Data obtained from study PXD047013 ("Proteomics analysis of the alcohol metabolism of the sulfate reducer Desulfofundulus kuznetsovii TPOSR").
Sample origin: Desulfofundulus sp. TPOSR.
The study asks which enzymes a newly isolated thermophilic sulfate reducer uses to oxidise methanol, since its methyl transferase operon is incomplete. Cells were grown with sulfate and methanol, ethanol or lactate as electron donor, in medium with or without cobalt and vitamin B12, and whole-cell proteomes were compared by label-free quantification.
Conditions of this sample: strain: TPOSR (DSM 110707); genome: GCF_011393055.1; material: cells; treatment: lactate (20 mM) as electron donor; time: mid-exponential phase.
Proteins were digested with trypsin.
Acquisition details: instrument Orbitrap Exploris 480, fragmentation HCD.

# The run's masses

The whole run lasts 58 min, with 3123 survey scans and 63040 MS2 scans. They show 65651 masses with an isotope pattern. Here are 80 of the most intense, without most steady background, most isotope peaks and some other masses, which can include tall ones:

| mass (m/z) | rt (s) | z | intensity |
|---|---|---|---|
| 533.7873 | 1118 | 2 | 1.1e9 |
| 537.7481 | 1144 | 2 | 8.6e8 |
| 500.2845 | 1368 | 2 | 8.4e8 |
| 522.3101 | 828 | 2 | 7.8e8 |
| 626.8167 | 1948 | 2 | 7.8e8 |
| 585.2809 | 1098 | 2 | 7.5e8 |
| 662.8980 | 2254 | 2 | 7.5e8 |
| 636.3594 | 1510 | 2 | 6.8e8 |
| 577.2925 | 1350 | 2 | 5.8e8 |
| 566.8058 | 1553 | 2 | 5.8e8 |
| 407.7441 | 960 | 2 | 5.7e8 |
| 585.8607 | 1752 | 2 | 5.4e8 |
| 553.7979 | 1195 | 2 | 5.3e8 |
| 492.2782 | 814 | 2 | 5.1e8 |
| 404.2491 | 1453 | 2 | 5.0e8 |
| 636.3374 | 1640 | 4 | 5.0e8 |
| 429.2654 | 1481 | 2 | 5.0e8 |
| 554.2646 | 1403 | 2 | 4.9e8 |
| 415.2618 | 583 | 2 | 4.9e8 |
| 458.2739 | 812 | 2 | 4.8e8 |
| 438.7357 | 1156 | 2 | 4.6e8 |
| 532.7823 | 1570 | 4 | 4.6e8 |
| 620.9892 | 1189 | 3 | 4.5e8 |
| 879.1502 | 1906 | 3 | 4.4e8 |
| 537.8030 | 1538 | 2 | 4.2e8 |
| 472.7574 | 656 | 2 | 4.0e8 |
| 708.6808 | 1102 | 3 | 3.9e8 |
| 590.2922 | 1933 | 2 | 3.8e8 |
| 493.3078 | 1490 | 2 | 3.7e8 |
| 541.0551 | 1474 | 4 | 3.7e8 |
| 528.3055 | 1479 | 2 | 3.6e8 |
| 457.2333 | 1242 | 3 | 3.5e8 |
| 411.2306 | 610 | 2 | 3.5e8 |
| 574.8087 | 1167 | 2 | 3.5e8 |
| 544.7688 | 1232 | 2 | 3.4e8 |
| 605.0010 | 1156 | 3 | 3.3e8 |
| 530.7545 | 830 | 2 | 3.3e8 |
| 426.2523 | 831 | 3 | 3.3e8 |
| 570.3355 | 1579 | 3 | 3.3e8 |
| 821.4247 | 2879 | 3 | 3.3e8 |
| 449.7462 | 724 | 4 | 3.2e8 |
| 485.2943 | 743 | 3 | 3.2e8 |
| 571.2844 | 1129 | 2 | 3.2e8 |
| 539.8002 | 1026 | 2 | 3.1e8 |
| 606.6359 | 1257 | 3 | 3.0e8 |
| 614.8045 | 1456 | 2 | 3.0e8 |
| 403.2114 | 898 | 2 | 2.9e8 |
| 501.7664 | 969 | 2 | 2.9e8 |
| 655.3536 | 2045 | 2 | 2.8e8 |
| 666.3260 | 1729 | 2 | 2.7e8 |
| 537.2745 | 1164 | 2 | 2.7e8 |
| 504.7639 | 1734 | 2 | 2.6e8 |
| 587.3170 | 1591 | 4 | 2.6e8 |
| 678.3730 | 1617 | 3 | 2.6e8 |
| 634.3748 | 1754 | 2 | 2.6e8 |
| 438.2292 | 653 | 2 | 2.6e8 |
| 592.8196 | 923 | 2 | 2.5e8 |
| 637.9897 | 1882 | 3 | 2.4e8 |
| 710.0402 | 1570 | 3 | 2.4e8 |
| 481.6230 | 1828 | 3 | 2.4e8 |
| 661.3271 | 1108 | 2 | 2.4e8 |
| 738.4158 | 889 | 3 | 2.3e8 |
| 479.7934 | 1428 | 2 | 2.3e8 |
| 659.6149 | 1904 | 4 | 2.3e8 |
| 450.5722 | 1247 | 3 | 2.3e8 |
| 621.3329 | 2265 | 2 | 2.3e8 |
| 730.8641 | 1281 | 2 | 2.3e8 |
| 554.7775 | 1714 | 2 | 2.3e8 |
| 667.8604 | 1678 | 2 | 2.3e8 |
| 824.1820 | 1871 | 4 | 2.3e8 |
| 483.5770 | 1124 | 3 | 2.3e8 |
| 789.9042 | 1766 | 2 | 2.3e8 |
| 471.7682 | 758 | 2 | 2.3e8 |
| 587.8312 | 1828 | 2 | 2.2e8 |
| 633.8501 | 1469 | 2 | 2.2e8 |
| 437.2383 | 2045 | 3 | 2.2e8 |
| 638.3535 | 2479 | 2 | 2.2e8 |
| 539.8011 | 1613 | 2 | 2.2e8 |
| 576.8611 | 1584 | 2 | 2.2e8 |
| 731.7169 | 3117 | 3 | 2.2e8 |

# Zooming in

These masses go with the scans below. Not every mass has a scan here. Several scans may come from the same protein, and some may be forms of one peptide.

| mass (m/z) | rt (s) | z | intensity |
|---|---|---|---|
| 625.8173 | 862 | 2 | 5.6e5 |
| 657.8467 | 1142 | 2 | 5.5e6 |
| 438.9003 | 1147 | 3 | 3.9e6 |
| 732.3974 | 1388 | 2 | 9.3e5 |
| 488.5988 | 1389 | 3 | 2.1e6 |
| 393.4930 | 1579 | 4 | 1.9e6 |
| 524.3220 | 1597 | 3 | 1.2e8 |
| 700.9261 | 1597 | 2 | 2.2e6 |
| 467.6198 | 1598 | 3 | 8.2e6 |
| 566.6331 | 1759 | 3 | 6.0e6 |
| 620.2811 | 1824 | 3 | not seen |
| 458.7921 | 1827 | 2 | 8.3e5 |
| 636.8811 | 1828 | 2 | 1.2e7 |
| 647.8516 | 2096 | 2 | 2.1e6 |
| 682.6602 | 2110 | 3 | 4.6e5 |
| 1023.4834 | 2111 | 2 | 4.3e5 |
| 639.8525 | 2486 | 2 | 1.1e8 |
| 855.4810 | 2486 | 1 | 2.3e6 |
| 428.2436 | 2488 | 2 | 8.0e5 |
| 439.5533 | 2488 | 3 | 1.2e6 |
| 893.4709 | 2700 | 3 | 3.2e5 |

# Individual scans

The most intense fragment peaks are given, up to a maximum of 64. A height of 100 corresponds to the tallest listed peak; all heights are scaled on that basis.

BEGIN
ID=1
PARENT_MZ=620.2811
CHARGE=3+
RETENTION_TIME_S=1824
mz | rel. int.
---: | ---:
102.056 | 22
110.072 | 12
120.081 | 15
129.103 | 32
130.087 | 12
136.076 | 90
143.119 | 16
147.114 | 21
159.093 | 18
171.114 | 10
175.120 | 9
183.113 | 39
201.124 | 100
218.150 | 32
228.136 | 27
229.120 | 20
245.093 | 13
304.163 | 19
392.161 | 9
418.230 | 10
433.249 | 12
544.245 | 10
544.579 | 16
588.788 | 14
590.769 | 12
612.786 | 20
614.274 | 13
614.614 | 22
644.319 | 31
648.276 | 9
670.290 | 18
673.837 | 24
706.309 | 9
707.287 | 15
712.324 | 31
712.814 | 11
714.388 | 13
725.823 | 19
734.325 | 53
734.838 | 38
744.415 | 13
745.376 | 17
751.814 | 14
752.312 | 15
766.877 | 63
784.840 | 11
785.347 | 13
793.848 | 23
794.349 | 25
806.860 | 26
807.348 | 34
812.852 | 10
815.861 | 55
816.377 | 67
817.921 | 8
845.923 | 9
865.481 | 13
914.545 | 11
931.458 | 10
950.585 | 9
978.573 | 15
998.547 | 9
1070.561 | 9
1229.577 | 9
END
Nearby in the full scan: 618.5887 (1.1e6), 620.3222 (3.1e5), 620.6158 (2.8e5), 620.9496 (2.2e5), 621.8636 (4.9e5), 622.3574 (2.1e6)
Peptide: EVYGADGVVWTPEAEAK and a calcium ion in place of two protons (+37.947 Da), position not fixed by the fragments
Probability correct: 90%
Peak labels:
- 102.056: a1
- 129.103: y1-H2O
- 130.087: y1-NH3
- 136.076: Imm-Y
- 147.114: y1
- 159.093: Imm-W
- 201.124: a2
- 218.150: y2
- 229.120: b2
- 418.230: y4
- 544.245: y15+++
- 544.579: y15+++ 13C
- 614.274: precursor-H2O+++
- 644.319: y6
- 670.290: y12++
- 725.823: y14-NH3++
- 734.325: y14++
- 745.376: y7
- 806.860: y15-H2O++
- 807.348: y15-NH3++
- 815.861: y15++
- 931.458: y8

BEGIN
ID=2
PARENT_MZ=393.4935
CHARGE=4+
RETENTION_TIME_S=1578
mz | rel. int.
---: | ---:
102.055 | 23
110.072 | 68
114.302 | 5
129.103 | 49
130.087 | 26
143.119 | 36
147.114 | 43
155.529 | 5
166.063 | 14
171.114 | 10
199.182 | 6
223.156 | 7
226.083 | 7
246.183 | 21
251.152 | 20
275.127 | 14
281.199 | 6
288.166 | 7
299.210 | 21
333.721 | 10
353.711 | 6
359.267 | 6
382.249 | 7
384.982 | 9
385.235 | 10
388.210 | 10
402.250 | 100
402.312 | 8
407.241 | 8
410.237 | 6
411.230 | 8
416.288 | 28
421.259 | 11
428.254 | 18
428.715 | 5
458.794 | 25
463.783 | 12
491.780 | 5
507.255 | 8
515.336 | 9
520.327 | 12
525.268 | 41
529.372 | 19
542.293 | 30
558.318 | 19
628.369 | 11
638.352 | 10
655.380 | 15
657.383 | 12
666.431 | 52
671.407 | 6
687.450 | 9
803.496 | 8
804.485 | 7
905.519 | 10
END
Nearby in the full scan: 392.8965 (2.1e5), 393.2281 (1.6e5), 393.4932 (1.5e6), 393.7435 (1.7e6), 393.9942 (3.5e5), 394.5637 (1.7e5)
Peptide: KGIENLIHHIGIVK
Probability correct: 99%
Peak labels:
- 102.055: Imm-E
- 110.072: Imm-H
- 129.103: y1-H2O
- 130.087: y1-NH3
- 143.119: internal-GI-CO
- 147.114: y1
- 171.114: internal-GI
- 223.156: internal-IH-CO
- 246.183: y2
- 251.152: internal-IH
- 275.127: internal-HH
- 281.199: b3-H2O
- 299.210: b3
- 333.721: y6++
- 359.267: y3
- 388.210: internal-IHH
- 402.250: y7++
- 410.237: b4-H2O
- 411.230: b4-NH3
- 416.288: y4
- 421.259: internal-HIGI
- 428.254: b4
- 458.794: y8++
- 515.336: y9++
- 525.268: b5-NH3
- 529.372: y5
- 542.293: b5
- 628.369: y11-NH3++
- 638.352: b6-NH3
- 655.380: b6
- 666.431: y6
- 803.496: y7
- 905.519: b8

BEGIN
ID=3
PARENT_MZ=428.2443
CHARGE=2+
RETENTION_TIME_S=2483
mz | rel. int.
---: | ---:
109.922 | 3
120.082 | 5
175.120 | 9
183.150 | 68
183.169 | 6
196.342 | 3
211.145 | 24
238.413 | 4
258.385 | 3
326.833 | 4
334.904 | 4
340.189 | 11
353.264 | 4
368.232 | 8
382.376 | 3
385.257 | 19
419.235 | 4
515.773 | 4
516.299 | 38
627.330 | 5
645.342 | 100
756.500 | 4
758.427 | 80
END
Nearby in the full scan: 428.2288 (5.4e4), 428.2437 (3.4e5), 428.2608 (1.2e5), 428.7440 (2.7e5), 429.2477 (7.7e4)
Peptide: PLEMPLR
Probability correct: 99%
Peak labels:
- 175.120: y1
- 183.150: a2
- 211.145: b2
- 340.189: b3
- 368.232: y3-NH3
- 385.257: y3
- 419.235: precursor-H2O++
- 516.299: y4
- 627.330: y5-H2O
- 645.342: y5
- 758.427: y6

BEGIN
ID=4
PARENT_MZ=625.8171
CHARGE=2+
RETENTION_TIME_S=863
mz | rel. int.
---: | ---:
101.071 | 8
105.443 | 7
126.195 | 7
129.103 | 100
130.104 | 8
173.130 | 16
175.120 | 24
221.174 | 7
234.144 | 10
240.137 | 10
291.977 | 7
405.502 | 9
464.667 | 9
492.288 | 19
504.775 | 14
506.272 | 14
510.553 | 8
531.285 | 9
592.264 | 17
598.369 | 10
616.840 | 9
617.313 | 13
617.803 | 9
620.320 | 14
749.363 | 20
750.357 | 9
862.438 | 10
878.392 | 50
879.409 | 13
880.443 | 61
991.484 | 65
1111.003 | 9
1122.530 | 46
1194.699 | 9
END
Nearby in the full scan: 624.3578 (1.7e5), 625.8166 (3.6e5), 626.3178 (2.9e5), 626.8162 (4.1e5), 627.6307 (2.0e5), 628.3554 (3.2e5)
Peptide: KMIEENPAYR
Probability correct: 99%
Peak labels:
- 175.120: y1
- 506.272: y4
- 620.320: y5
- 749.363: y6
- 878.392: y7
- 991.484: y8
- 1122.530: y9

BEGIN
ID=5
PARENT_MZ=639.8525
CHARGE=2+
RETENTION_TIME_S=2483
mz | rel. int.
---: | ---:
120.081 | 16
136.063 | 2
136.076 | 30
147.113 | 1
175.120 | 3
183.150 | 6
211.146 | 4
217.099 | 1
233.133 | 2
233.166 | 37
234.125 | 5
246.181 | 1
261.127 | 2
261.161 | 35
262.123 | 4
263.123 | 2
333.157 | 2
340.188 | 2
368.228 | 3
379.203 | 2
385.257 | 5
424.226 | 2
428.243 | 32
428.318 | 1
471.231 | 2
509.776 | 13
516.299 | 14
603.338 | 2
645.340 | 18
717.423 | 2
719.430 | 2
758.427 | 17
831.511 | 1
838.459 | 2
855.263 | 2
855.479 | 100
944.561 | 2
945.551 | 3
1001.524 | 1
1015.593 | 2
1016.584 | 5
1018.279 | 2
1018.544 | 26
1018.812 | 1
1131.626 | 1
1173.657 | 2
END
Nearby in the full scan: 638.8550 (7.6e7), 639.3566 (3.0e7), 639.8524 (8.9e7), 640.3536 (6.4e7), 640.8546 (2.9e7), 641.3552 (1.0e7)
Compared with scan 3, the neutral mass is about 423.22 Da heavier. Recurring here: that scan's y1, y3, y4, y5 and y6.
Peptide: FLYPLEMPLR
Probability correct: 99%
Peak labels:
- 120.081: Imm-F
- 136.076: Imm-Y
- 175.120: y1
- 183.150: internal-PL-CO
- 211.146: internal-PL
- 233.166: a2
- 261.127: internal-YP
- 261.161: b2
- 340.188: internal-PLE
- 368.228: y3-NH3
- 385.257: y3
- 424.226: b3
- 428.243: y7++
- 471.231: internal-PLEM
- 509.776: y8++
- 516.299: y4
- 645.340: y5
- 758.427: y6
- 838.459: y7-NH3
- 855.479: y7
- 1001.524: y8-NH3
- 1018.544: y8
- 1131.626: y9

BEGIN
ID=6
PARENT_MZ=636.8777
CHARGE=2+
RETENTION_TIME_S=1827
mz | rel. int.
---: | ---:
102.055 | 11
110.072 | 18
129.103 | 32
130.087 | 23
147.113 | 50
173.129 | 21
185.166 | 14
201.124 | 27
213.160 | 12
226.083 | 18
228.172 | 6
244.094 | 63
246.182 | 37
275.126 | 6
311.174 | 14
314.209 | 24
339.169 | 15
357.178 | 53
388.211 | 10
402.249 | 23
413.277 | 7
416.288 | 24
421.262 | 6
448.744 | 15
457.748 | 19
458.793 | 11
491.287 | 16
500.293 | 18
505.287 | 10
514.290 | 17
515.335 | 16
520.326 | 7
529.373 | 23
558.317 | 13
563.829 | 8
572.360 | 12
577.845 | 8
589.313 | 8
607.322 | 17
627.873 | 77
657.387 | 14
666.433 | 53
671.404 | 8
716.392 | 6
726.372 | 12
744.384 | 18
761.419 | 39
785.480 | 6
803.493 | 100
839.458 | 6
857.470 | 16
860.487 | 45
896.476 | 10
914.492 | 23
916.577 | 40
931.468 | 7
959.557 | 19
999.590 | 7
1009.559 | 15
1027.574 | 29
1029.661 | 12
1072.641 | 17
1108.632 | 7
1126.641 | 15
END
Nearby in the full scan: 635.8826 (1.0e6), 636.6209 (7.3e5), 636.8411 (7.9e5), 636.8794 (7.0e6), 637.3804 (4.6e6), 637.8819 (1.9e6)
Compared with scan 2, this peptide measures about 298.20 Da lighter. Shared peaks include that scan's y2, y4, y5, y6, y7, y7++, y8++ and y9++. Shifted by that mass: that scan's b5 to 244.094 (b2 here), b6 to 357.178 (b3 here), b8 to 607.322 (b5 here).
Peptide: ENLIHHIGIVK
Probability correct: 99%
Peak labels:
- 102.055: a1
- 110.072: Imm-H
- 129.103: y1-H2O
- 130.087: y1-NH3
- 147.113: y1
- 185.166: internal-IV-CO
- 213.160: internal-IV
- 226.083: b2-H2O
- 228.172: y2-H2O
- 244.094: b2
- 246.182: y2
- 275.126: internal-HH
- 339.169: b3-H2O
- 357.178: b3
- 388.211: internal-IHH
- 402.249: y7++
- 416.288: y4
- 448.744: b8-H2O++
- 457.748: b8++
- 458.793: y8++
- 505.287: b9-H2O++
- 514.290: b9++
- 515.335: y9++
- 529.373: y5
- 563.829: b10++
- 572.360: y10++
- 589.313: b5-H2O
- 607.322: b5
- 627.873: precursor-H2O++
- 666.433: y6
- 716.392: a6
- 726.372: b6-H2O
- 744.384: b6
- 803.493: y7
- 839.458: b7-H2O
- 857.470: b7
- 896.476: b8-H2O
- 914.492: b8
- 916.577: y8
- 1009.559: b9-H2O
- 1027.574: b9
- 1029.661: y9
- 1108.632: b10-H2O
- 1126.641: b10

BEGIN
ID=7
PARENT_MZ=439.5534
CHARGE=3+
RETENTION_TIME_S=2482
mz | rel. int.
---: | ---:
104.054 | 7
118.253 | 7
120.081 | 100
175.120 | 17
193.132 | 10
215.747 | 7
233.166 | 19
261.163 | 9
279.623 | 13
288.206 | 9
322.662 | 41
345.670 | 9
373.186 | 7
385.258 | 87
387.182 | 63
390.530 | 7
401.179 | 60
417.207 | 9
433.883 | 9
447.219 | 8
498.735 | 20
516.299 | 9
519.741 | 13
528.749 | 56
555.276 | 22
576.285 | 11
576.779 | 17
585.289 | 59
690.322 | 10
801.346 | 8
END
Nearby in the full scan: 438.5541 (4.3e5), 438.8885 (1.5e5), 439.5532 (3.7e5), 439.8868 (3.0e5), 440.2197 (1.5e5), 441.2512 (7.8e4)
Relative to scan 5, the neutral mass is about 37.95 Da heavier. Recurring here: that scan's b2, y1, y3 and y4. Shifted by that mass, divided by the ion's charge: that scan's y7++ to 447.219, y8++ to 528.749.
Peptide: FLYPLEMPLR + a calcium ion in place of two protons (+37.947 Da) (site open)
Probability correct: 90%
Peak labels:
- 104.054: Imm-M
- 120.081: Imm-F
- 175.120: y1
- 193.132: y3++
- 233.166: a2
- 261.163: b2
- 288.206: y2
- 385.258: y3
- 390.530: y9+++
- 433.883: precursor-NH3+++
- 447.219: y7++
- 516.299: y4
- 519.741: y8-H2O++
- 528.749: y8++
- 576.285: y9-H2O++
- 576.779: y9-NH3++
- 585.289: y9++
- 801.346: b6

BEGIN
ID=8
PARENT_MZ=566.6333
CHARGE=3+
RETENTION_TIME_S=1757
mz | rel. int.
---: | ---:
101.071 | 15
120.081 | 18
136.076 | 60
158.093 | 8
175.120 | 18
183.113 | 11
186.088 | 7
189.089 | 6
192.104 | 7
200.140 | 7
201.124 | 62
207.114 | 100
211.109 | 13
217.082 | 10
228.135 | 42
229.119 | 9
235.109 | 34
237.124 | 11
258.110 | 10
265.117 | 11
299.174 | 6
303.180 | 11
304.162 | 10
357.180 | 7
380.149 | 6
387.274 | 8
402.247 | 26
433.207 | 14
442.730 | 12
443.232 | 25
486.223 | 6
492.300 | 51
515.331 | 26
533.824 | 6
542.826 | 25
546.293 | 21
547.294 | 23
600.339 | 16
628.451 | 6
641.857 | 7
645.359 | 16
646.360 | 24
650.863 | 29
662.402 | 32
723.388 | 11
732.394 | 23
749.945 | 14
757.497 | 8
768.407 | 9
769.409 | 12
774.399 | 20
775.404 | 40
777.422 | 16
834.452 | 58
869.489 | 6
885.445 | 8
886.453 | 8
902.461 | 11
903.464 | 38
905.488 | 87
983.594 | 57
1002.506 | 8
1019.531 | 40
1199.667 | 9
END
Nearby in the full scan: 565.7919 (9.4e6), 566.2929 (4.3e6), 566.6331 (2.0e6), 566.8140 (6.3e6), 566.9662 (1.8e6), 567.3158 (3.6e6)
Peptide: SFYTDTPEEIKLVR
Probability correct: 99%
Peak labels:
- 120.081: Imm-F
- 136.076: Imm-Y
- 158.093: y1-NH3
- 175.120: y1
- 207.114: a2
- 235.109: b2
- 380.149: internal-YTD
- 387.274: y3
- 492.300: y8++
- 533.824: y9-H2O++
- 542.826: y9++
- 600.339: y10++
- 628.451: y5
- 641.857: y11-H2O++
- 650.863: y11++
- 723.388: y12-H2O++
- 732.394: y12++
- 757.497: y6
- 983.594: y8
- 1199.667: y10

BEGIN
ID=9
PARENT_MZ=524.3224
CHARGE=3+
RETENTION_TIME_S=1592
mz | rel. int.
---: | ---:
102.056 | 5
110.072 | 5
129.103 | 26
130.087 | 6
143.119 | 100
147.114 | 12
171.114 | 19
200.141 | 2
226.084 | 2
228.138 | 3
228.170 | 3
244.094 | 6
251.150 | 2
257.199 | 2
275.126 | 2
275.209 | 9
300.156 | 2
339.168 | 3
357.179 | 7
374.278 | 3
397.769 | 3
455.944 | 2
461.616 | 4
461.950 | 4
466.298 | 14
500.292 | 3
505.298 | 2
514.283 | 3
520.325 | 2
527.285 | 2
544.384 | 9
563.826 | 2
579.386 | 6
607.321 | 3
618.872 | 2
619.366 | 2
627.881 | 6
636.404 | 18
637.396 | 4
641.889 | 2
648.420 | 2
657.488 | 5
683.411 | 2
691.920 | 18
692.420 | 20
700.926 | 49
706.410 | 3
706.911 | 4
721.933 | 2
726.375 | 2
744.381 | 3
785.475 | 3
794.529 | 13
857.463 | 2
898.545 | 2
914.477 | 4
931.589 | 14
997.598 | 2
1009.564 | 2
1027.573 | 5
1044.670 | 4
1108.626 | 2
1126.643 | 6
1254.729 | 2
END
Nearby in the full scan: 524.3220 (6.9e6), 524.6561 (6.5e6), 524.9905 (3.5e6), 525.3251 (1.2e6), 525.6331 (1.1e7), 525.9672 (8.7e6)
Peptide: GIENLIHHIGIVKK
Probability correct: 99%
Peak labels:
- 102.056: Imm-E
- 110.072: Imm-H
- 129.103: y1-H2O
- 130.087: y1-NH3
- 143.119: a2
- 147.114: y1
- 171.114: b2
- 226.084: internal-EN-H2O
- 228.170: internal-VK
- 244.094: internal-EN
- 251.150: internal-IH
- 257.199: y2-H2O
- 275.126: internal-HH
- 275.209: y2
- 300.156: b3
- 339.168: internal-IEN-H2O
- 357.179: internal-IEN
- 374.278: y3
- 397.769: y7++
- 466.298: y8++
- 527.285: b5
- 544.384: y5
- 579.386: y10++
- 636.404: y11++
- 691.920: y12-H2O++
- 692.420: y12-H2O++ 13C
- 700.926: y12++
- 794.529: y7
- 931.589: y8
- 1009.564: b9-H2O
- 1027.573: b9
- 1044.670: y9

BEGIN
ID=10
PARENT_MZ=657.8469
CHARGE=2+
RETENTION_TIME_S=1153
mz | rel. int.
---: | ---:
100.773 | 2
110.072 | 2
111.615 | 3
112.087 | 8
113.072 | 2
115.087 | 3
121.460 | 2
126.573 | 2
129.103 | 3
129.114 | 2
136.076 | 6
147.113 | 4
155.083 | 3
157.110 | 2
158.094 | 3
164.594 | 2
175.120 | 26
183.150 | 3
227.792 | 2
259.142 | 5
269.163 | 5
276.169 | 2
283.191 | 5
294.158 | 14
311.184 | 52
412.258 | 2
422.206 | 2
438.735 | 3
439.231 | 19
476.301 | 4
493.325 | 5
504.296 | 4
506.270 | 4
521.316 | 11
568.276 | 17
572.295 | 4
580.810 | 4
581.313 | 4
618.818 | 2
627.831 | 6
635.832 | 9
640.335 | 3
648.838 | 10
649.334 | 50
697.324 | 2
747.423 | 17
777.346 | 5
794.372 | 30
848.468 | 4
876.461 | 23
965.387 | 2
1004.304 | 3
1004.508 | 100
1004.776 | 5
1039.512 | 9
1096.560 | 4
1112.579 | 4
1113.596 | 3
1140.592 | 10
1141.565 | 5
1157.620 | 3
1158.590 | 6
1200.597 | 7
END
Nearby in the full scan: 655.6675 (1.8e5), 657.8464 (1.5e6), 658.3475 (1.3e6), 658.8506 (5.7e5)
Peptide: PGRPIPEEYTR
Probability correct: 99%
Peak labels:
- 112.087: Imm-R-NH3
- 129.114: Imm-R
- 136.076: Imm-Y
- 155.083: b2
- 157.110: y1-H2O
- 158.094: y1-NH3
- 175.120: y1
- 259.142: y2-NH3
- 276.169: y2
- 283.191: a3
- 294.158: b3-NH3
- 311.184: b3
- 422.206: y3-NH3
- 438.735: b8++
- 439.231: y3
- 493.325: a5
- 504.296: b5-NH3
- 521.316: b5
- 568.276: y4
- 572.295: y9-NH3++
- 580.810: y9++
- 581.313: y9++ 13C
- 648.838: precursor-H2O++
- 649.334: precursor-NH3++
- 697.324: y5
- 747.423: b7
- 777.346: y6-NH3
- 794.372: y6
- 848.468: a8
- 876.461: b8
- 1004.508: y8
- 1200.597: y10-NH3

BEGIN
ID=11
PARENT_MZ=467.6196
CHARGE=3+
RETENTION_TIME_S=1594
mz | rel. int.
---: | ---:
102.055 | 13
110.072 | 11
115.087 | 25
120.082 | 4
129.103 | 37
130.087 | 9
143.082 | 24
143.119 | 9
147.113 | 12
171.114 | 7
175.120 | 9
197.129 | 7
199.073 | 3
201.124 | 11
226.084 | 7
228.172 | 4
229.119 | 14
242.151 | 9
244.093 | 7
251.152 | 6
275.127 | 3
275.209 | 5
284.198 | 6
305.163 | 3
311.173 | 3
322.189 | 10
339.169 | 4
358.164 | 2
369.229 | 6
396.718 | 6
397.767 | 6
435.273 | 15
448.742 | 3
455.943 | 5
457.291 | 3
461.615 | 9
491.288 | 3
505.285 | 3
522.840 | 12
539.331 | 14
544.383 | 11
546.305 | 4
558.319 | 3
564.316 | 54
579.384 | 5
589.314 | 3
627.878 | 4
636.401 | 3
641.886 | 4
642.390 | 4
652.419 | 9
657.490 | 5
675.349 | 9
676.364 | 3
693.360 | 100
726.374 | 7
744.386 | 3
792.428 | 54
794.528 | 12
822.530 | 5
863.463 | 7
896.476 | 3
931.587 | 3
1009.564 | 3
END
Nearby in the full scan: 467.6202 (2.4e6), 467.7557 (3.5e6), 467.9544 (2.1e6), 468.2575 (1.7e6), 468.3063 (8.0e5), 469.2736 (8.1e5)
Compared with scan 6, the neutral mass is about 128.10 Da heavier. Shared peaks include scan 6's b2, b6 and y1. Shifted by that mass, divided by the ion's charge: scan 6's b10++ to 627.878 (b11++ here), y4 to 544.383 (y5 here), y6 to 794.528 (y7 here), y7 to 931.587 (y8 here), y8++ to 522.840 (y9++ here).
Peptide: ENLIHHIGIVKK
Probability correct: 99%
Peak labels:
- 102.055: a1
- 110.072: Imm-H
- 129.103: y1-H2O
- 130.087: y1-NH3
- 147.113: y1
- 226.084: b2-H2O
- 244.093: b2
- 275.209: y2
- 284.198: internal-IGI
- 339.169: b3-H2O
- 397.767: y7++
- 448.742: b8-H2O++
- 461.615: precursor-H2O+++
- 505.285: b9-H2O++
- 522.840: y9++
- 544.383: y5
- 579.384: y10++
- 589.314: b5-H2O
- 627.878: b11++
- 636.401: y11++
- 726.374: b6-H2O
- 744.386: b6
- 794.528: y7
- 896.476: b8-H2O
- 931.587: y8
- 1009.564: b9-H2O

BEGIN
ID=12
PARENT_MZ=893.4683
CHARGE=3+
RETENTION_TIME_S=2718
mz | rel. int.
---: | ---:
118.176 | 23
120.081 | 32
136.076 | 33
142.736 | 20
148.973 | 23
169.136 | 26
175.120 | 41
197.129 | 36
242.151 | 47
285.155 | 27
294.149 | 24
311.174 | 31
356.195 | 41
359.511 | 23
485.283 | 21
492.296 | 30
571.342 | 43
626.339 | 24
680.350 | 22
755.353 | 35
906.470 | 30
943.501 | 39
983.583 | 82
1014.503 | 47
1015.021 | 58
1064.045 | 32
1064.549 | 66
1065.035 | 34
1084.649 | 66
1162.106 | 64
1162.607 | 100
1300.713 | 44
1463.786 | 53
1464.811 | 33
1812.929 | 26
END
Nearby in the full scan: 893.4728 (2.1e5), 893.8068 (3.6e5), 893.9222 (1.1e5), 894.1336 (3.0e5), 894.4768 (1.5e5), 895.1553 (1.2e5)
Relative to scan 8, the neutral mass is about 980.51 Da heavier. Recurring here: scan 8's y1, y8 and y8++.
Peptide: AGINPVVCINSFYTDTPEEIKLVR
Probability correct: 90%
Peak labels:
- 120.081: Imm-F
- 136.076: Imm-Y
- 169.136: internal-PV-CO
- 175.120: y1
- 197.129: internal-PV
- 242.151: b3
- 285.155: internal-GIN
- 311.174: internal-NPV
- 356.195: b4
- 492.296: y8++
- 626.339: internal-PVVCIN
- 906.470: y15++
- 983.583: y8
- 1014.503: y17++
- 1064.045: y18++
- 1064.549: y18++ 13C
- 1084.649: y9
- 1162.106: y20++
- 1162.607: y20++ 13C
- 1300.713: y11
- 1463.786: y12

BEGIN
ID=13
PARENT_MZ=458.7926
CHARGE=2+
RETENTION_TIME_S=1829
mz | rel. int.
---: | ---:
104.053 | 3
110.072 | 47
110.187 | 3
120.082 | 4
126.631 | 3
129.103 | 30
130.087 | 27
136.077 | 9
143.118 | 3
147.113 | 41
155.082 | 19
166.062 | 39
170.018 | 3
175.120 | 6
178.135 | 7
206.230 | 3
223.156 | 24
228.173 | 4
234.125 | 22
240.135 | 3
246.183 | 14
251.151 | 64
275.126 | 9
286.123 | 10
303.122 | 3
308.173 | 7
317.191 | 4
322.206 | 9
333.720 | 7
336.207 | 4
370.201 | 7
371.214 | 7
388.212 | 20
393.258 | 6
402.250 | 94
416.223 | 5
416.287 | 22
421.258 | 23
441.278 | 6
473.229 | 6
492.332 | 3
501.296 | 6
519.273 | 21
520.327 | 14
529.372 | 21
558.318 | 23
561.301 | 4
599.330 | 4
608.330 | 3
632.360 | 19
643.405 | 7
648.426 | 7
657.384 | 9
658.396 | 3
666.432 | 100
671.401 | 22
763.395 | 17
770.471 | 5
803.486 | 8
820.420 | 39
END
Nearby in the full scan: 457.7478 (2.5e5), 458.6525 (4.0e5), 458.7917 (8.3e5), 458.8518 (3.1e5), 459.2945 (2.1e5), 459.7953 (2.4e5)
Relative to scan 6, this peptide measures about 356.17 Da lighter. The two peak together, so the shorter may have broken off the longer in the ion source. The peaks in common include scan 6's y1, y2, y4, y5, y6, y7 and y7++. Moved by the same mass: that scan's b5 to 251.151 (b2 here), b6 to 388.212 (b3 here), b7 to 501.296 (b4 here), b8 to 558.318 (b5 here), b9 to 671.401 (b6 here).
Peptide: IHHIGIVK
Probability correct: 99%
Peak labels:
- 110.072: Imm-H
- 129.103: y1-H2O
- 130.087: y1-NH3
- 147.113: y1
- 223.156: a2
- 228.173: y2-H2O
- 246.183: y2
- 251.151: b2
- 275.126: internal-HH
- 308.173: internal-HIG
- 333.720: y6++
- 336.207: b6++
- 370.201: b3-H2O
- 388.212: b3
- 402.250: y7++
- 416.287: y4
- 421.258: internal-HIGI
- 501.296: b4
- 529.372: y5
- 558.318: b5
- 643.405: a6
- 666.432: y6
- 671.401: b6
- 770.471: b7
- 803.486: y7

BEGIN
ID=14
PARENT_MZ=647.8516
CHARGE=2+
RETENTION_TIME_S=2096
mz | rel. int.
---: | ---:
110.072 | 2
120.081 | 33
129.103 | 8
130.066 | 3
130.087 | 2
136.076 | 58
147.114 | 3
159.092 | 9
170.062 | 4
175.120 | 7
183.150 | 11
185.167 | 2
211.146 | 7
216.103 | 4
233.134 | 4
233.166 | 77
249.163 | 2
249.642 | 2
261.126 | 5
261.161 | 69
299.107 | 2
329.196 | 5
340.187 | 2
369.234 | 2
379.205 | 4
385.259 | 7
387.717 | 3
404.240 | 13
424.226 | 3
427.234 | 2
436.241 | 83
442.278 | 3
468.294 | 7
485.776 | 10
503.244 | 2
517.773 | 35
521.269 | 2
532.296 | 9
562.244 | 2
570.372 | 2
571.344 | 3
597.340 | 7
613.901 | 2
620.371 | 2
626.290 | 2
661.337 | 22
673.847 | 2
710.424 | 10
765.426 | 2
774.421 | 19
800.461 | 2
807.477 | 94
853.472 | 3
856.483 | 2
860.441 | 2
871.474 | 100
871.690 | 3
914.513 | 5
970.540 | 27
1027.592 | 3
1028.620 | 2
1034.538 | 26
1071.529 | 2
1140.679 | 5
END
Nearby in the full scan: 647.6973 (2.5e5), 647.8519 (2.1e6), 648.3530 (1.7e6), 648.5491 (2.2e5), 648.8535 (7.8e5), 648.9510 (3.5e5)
Against scan 5, the neutral mass is about 16.00 Da heavier. Recurring here: that scan's b2, b3, y1 and y3. Shifted by that mass, divided by the ion's charge: scan 5's y4 to 532.296, y5 to 661.337, y6 to 774.421, y7 to 871.474, y7++ to 436.241.
Peptide: FLYPLEM[Oxidation]PLR
Probability correct: 99%
Peak labels:
- 120.081: Imm-F
- 136.076: Imm-Y
- 175.120: y1
- 183.150: internal-PL-CO
- 211.146: internal-PL
- 233.166: a2
- 261.126: internal-YP
- 261.161: b2
- 340.187: internal-PLE
- 379.205: y6-NH3++
- 385.259: y3
- 387.717: y6++
- 404.240: y7-CH4SO++
- 424.226: b3
- 427.234: y7-H2O++
- 436.241: y7++
- 468.294: y4-CH4SO
- 485.776: y8-CH4SO++
- 517.773: y8++
- 532.296: y4
- 597.340: y5-CH4SO
- 661.337: y5
- 710.424: y6-CH4SO
- 774.421: y6
- 807.477: y7-CH4SO
- 871.474: y7
- 970.540: y8-CH4SO
- 1034.538: y8

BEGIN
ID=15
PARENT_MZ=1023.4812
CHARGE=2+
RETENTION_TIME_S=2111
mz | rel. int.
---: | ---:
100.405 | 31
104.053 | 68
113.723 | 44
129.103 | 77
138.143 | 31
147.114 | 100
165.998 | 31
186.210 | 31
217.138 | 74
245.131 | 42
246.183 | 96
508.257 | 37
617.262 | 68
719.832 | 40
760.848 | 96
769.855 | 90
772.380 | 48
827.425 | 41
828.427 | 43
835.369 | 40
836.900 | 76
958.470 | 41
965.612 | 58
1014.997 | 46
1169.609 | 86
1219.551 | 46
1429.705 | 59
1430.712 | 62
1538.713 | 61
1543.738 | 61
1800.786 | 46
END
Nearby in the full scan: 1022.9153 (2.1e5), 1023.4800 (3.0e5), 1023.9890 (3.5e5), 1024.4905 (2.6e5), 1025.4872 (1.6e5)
Peptide: MIEENPAYRDFATMMVK
Probability correct: 99%
Peak labels:
- 104.053: Imm-M
- 129.103: y1-H2O
- 147.114: y1
- 217.138: a2
- 245.131: b2
- 246.183: y2
- 508.257: y4
- 617.262: b5
- 760.848: b13-H2O++
- 769.855: b13++
- 772.380: y13++
- 827.425: y7
- 828.427: y7 13C
- 835.369: b14++
- 836.900: y14++
- 1219.551: b10
- 1429.705: y12
- 1430.712: y12 13C
- 1538.713: b13
- 1543.738: y13
- 1800.786: b15

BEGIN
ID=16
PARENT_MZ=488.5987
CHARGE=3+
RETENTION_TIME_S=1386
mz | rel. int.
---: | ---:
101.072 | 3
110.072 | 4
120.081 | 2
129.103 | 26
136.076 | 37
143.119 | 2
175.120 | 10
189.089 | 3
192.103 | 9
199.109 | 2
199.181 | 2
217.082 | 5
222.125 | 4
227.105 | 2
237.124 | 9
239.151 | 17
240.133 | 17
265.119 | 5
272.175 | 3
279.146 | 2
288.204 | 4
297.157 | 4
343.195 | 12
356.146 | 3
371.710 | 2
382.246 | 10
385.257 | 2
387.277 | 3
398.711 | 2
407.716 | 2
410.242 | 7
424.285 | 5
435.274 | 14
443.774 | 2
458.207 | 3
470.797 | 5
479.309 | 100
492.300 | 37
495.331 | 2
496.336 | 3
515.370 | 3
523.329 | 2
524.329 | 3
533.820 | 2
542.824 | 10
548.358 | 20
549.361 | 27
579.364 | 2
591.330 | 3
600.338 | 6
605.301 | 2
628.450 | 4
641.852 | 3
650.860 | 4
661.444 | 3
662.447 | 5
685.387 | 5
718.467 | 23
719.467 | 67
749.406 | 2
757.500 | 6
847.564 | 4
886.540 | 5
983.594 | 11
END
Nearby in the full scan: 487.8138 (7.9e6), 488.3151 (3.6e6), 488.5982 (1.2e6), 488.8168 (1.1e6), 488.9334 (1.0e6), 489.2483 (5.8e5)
Compared with scan 8, this peptide measures about 234.10 Da lighter. Recurring here: that scan's y3, y5, y6, y8, y8++, y9++, y10++ and y11++.
Peptide: YTDTPEEIKLVR
Probability correct: 98%
Peak labels:
- 136.076: Imm-Y
- 175.120: y1
- 237.124: a2
- 265.119: b2
- 356.146: internal-PEE
- 387.277: y3
- 443.774: y7++
- 492.300: y8++
- 515.370: y4
- 533.820: y9-H2O++
- 542.824: y9++
- 591.330: y10-H2O++
- 600.338: y10++
- 628.450: y5
- 641.852: y11-H2O++
- 650.860: y11++
- 757.500: y6
- 886.540: y7
- 983.594: y8

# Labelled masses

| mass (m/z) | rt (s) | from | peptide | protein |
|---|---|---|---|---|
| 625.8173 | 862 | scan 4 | KMIEENPAYR | fhs |
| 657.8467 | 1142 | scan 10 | PGRPIPEEYTR | fhs |
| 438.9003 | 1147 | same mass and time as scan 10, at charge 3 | PGRPIPEEYTR | fhs |
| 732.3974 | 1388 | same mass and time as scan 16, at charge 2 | YTDTPEEIKLVR | fhs |
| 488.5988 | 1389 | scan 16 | YTDTPEEIKLVR | fhs |
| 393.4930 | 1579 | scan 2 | KGIENLIHHIGIVK | fhs |
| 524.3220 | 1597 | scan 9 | GIENLIHHIGIVKK | fhs |
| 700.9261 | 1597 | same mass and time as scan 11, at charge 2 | ENLIHHIGIVKK | fhs |
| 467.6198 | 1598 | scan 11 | ENLIHHIGIVKK | fhs |
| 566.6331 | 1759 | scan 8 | SFYTDTPEEIKLVR | fhs |
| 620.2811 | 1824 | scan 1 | EVYGADGVVWTPEAEAK plus a calcium ion in place of two protons (+37.947 Da), site not determined | fhs |
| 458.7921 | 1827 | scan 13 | IHHIGIVK | fhs |
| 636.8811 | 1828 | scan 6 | ENLIHHIGIVK | fhs |
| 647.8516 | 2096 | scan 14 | FLYPLEM[Oxidation]PLR | fhs |
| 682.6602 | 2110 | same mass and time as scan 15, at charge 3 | MIEENPAYRDFATMMVK | fhs |
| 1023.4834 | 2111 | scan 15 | MIEENPAYRDFATMMVK | fhs |
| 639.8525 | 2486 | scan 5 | FLYPLEMPLR | fhs |
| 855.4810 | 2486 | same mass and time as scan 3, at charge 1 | PLEMPLR | fhs |
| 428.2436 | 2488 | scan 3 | PLEMPLR | fhs |
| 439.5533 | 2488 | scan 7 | FLYPLEMPLR + a calcium ion in place of two protons (+37.947 Da) (site open) | fhs |
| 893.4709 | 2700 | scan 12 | AGINPVVCINSFYTDTPEEIKLVR | fhs |

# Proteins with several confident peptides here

- Scans 1, 2, 3, 4, 5, 6, 7, 8, 9, 10, 11, 12, 13, 14, 15 and 16: 14 peptides of Formate--tetrahydrofolate ligase (fhs, A0A1M6DXT7, Desulfofundulus thermosubterraneus). These scans cover residues 366-376, 384-422, 464-473, 482-498 and 500-517 of its 586 residues.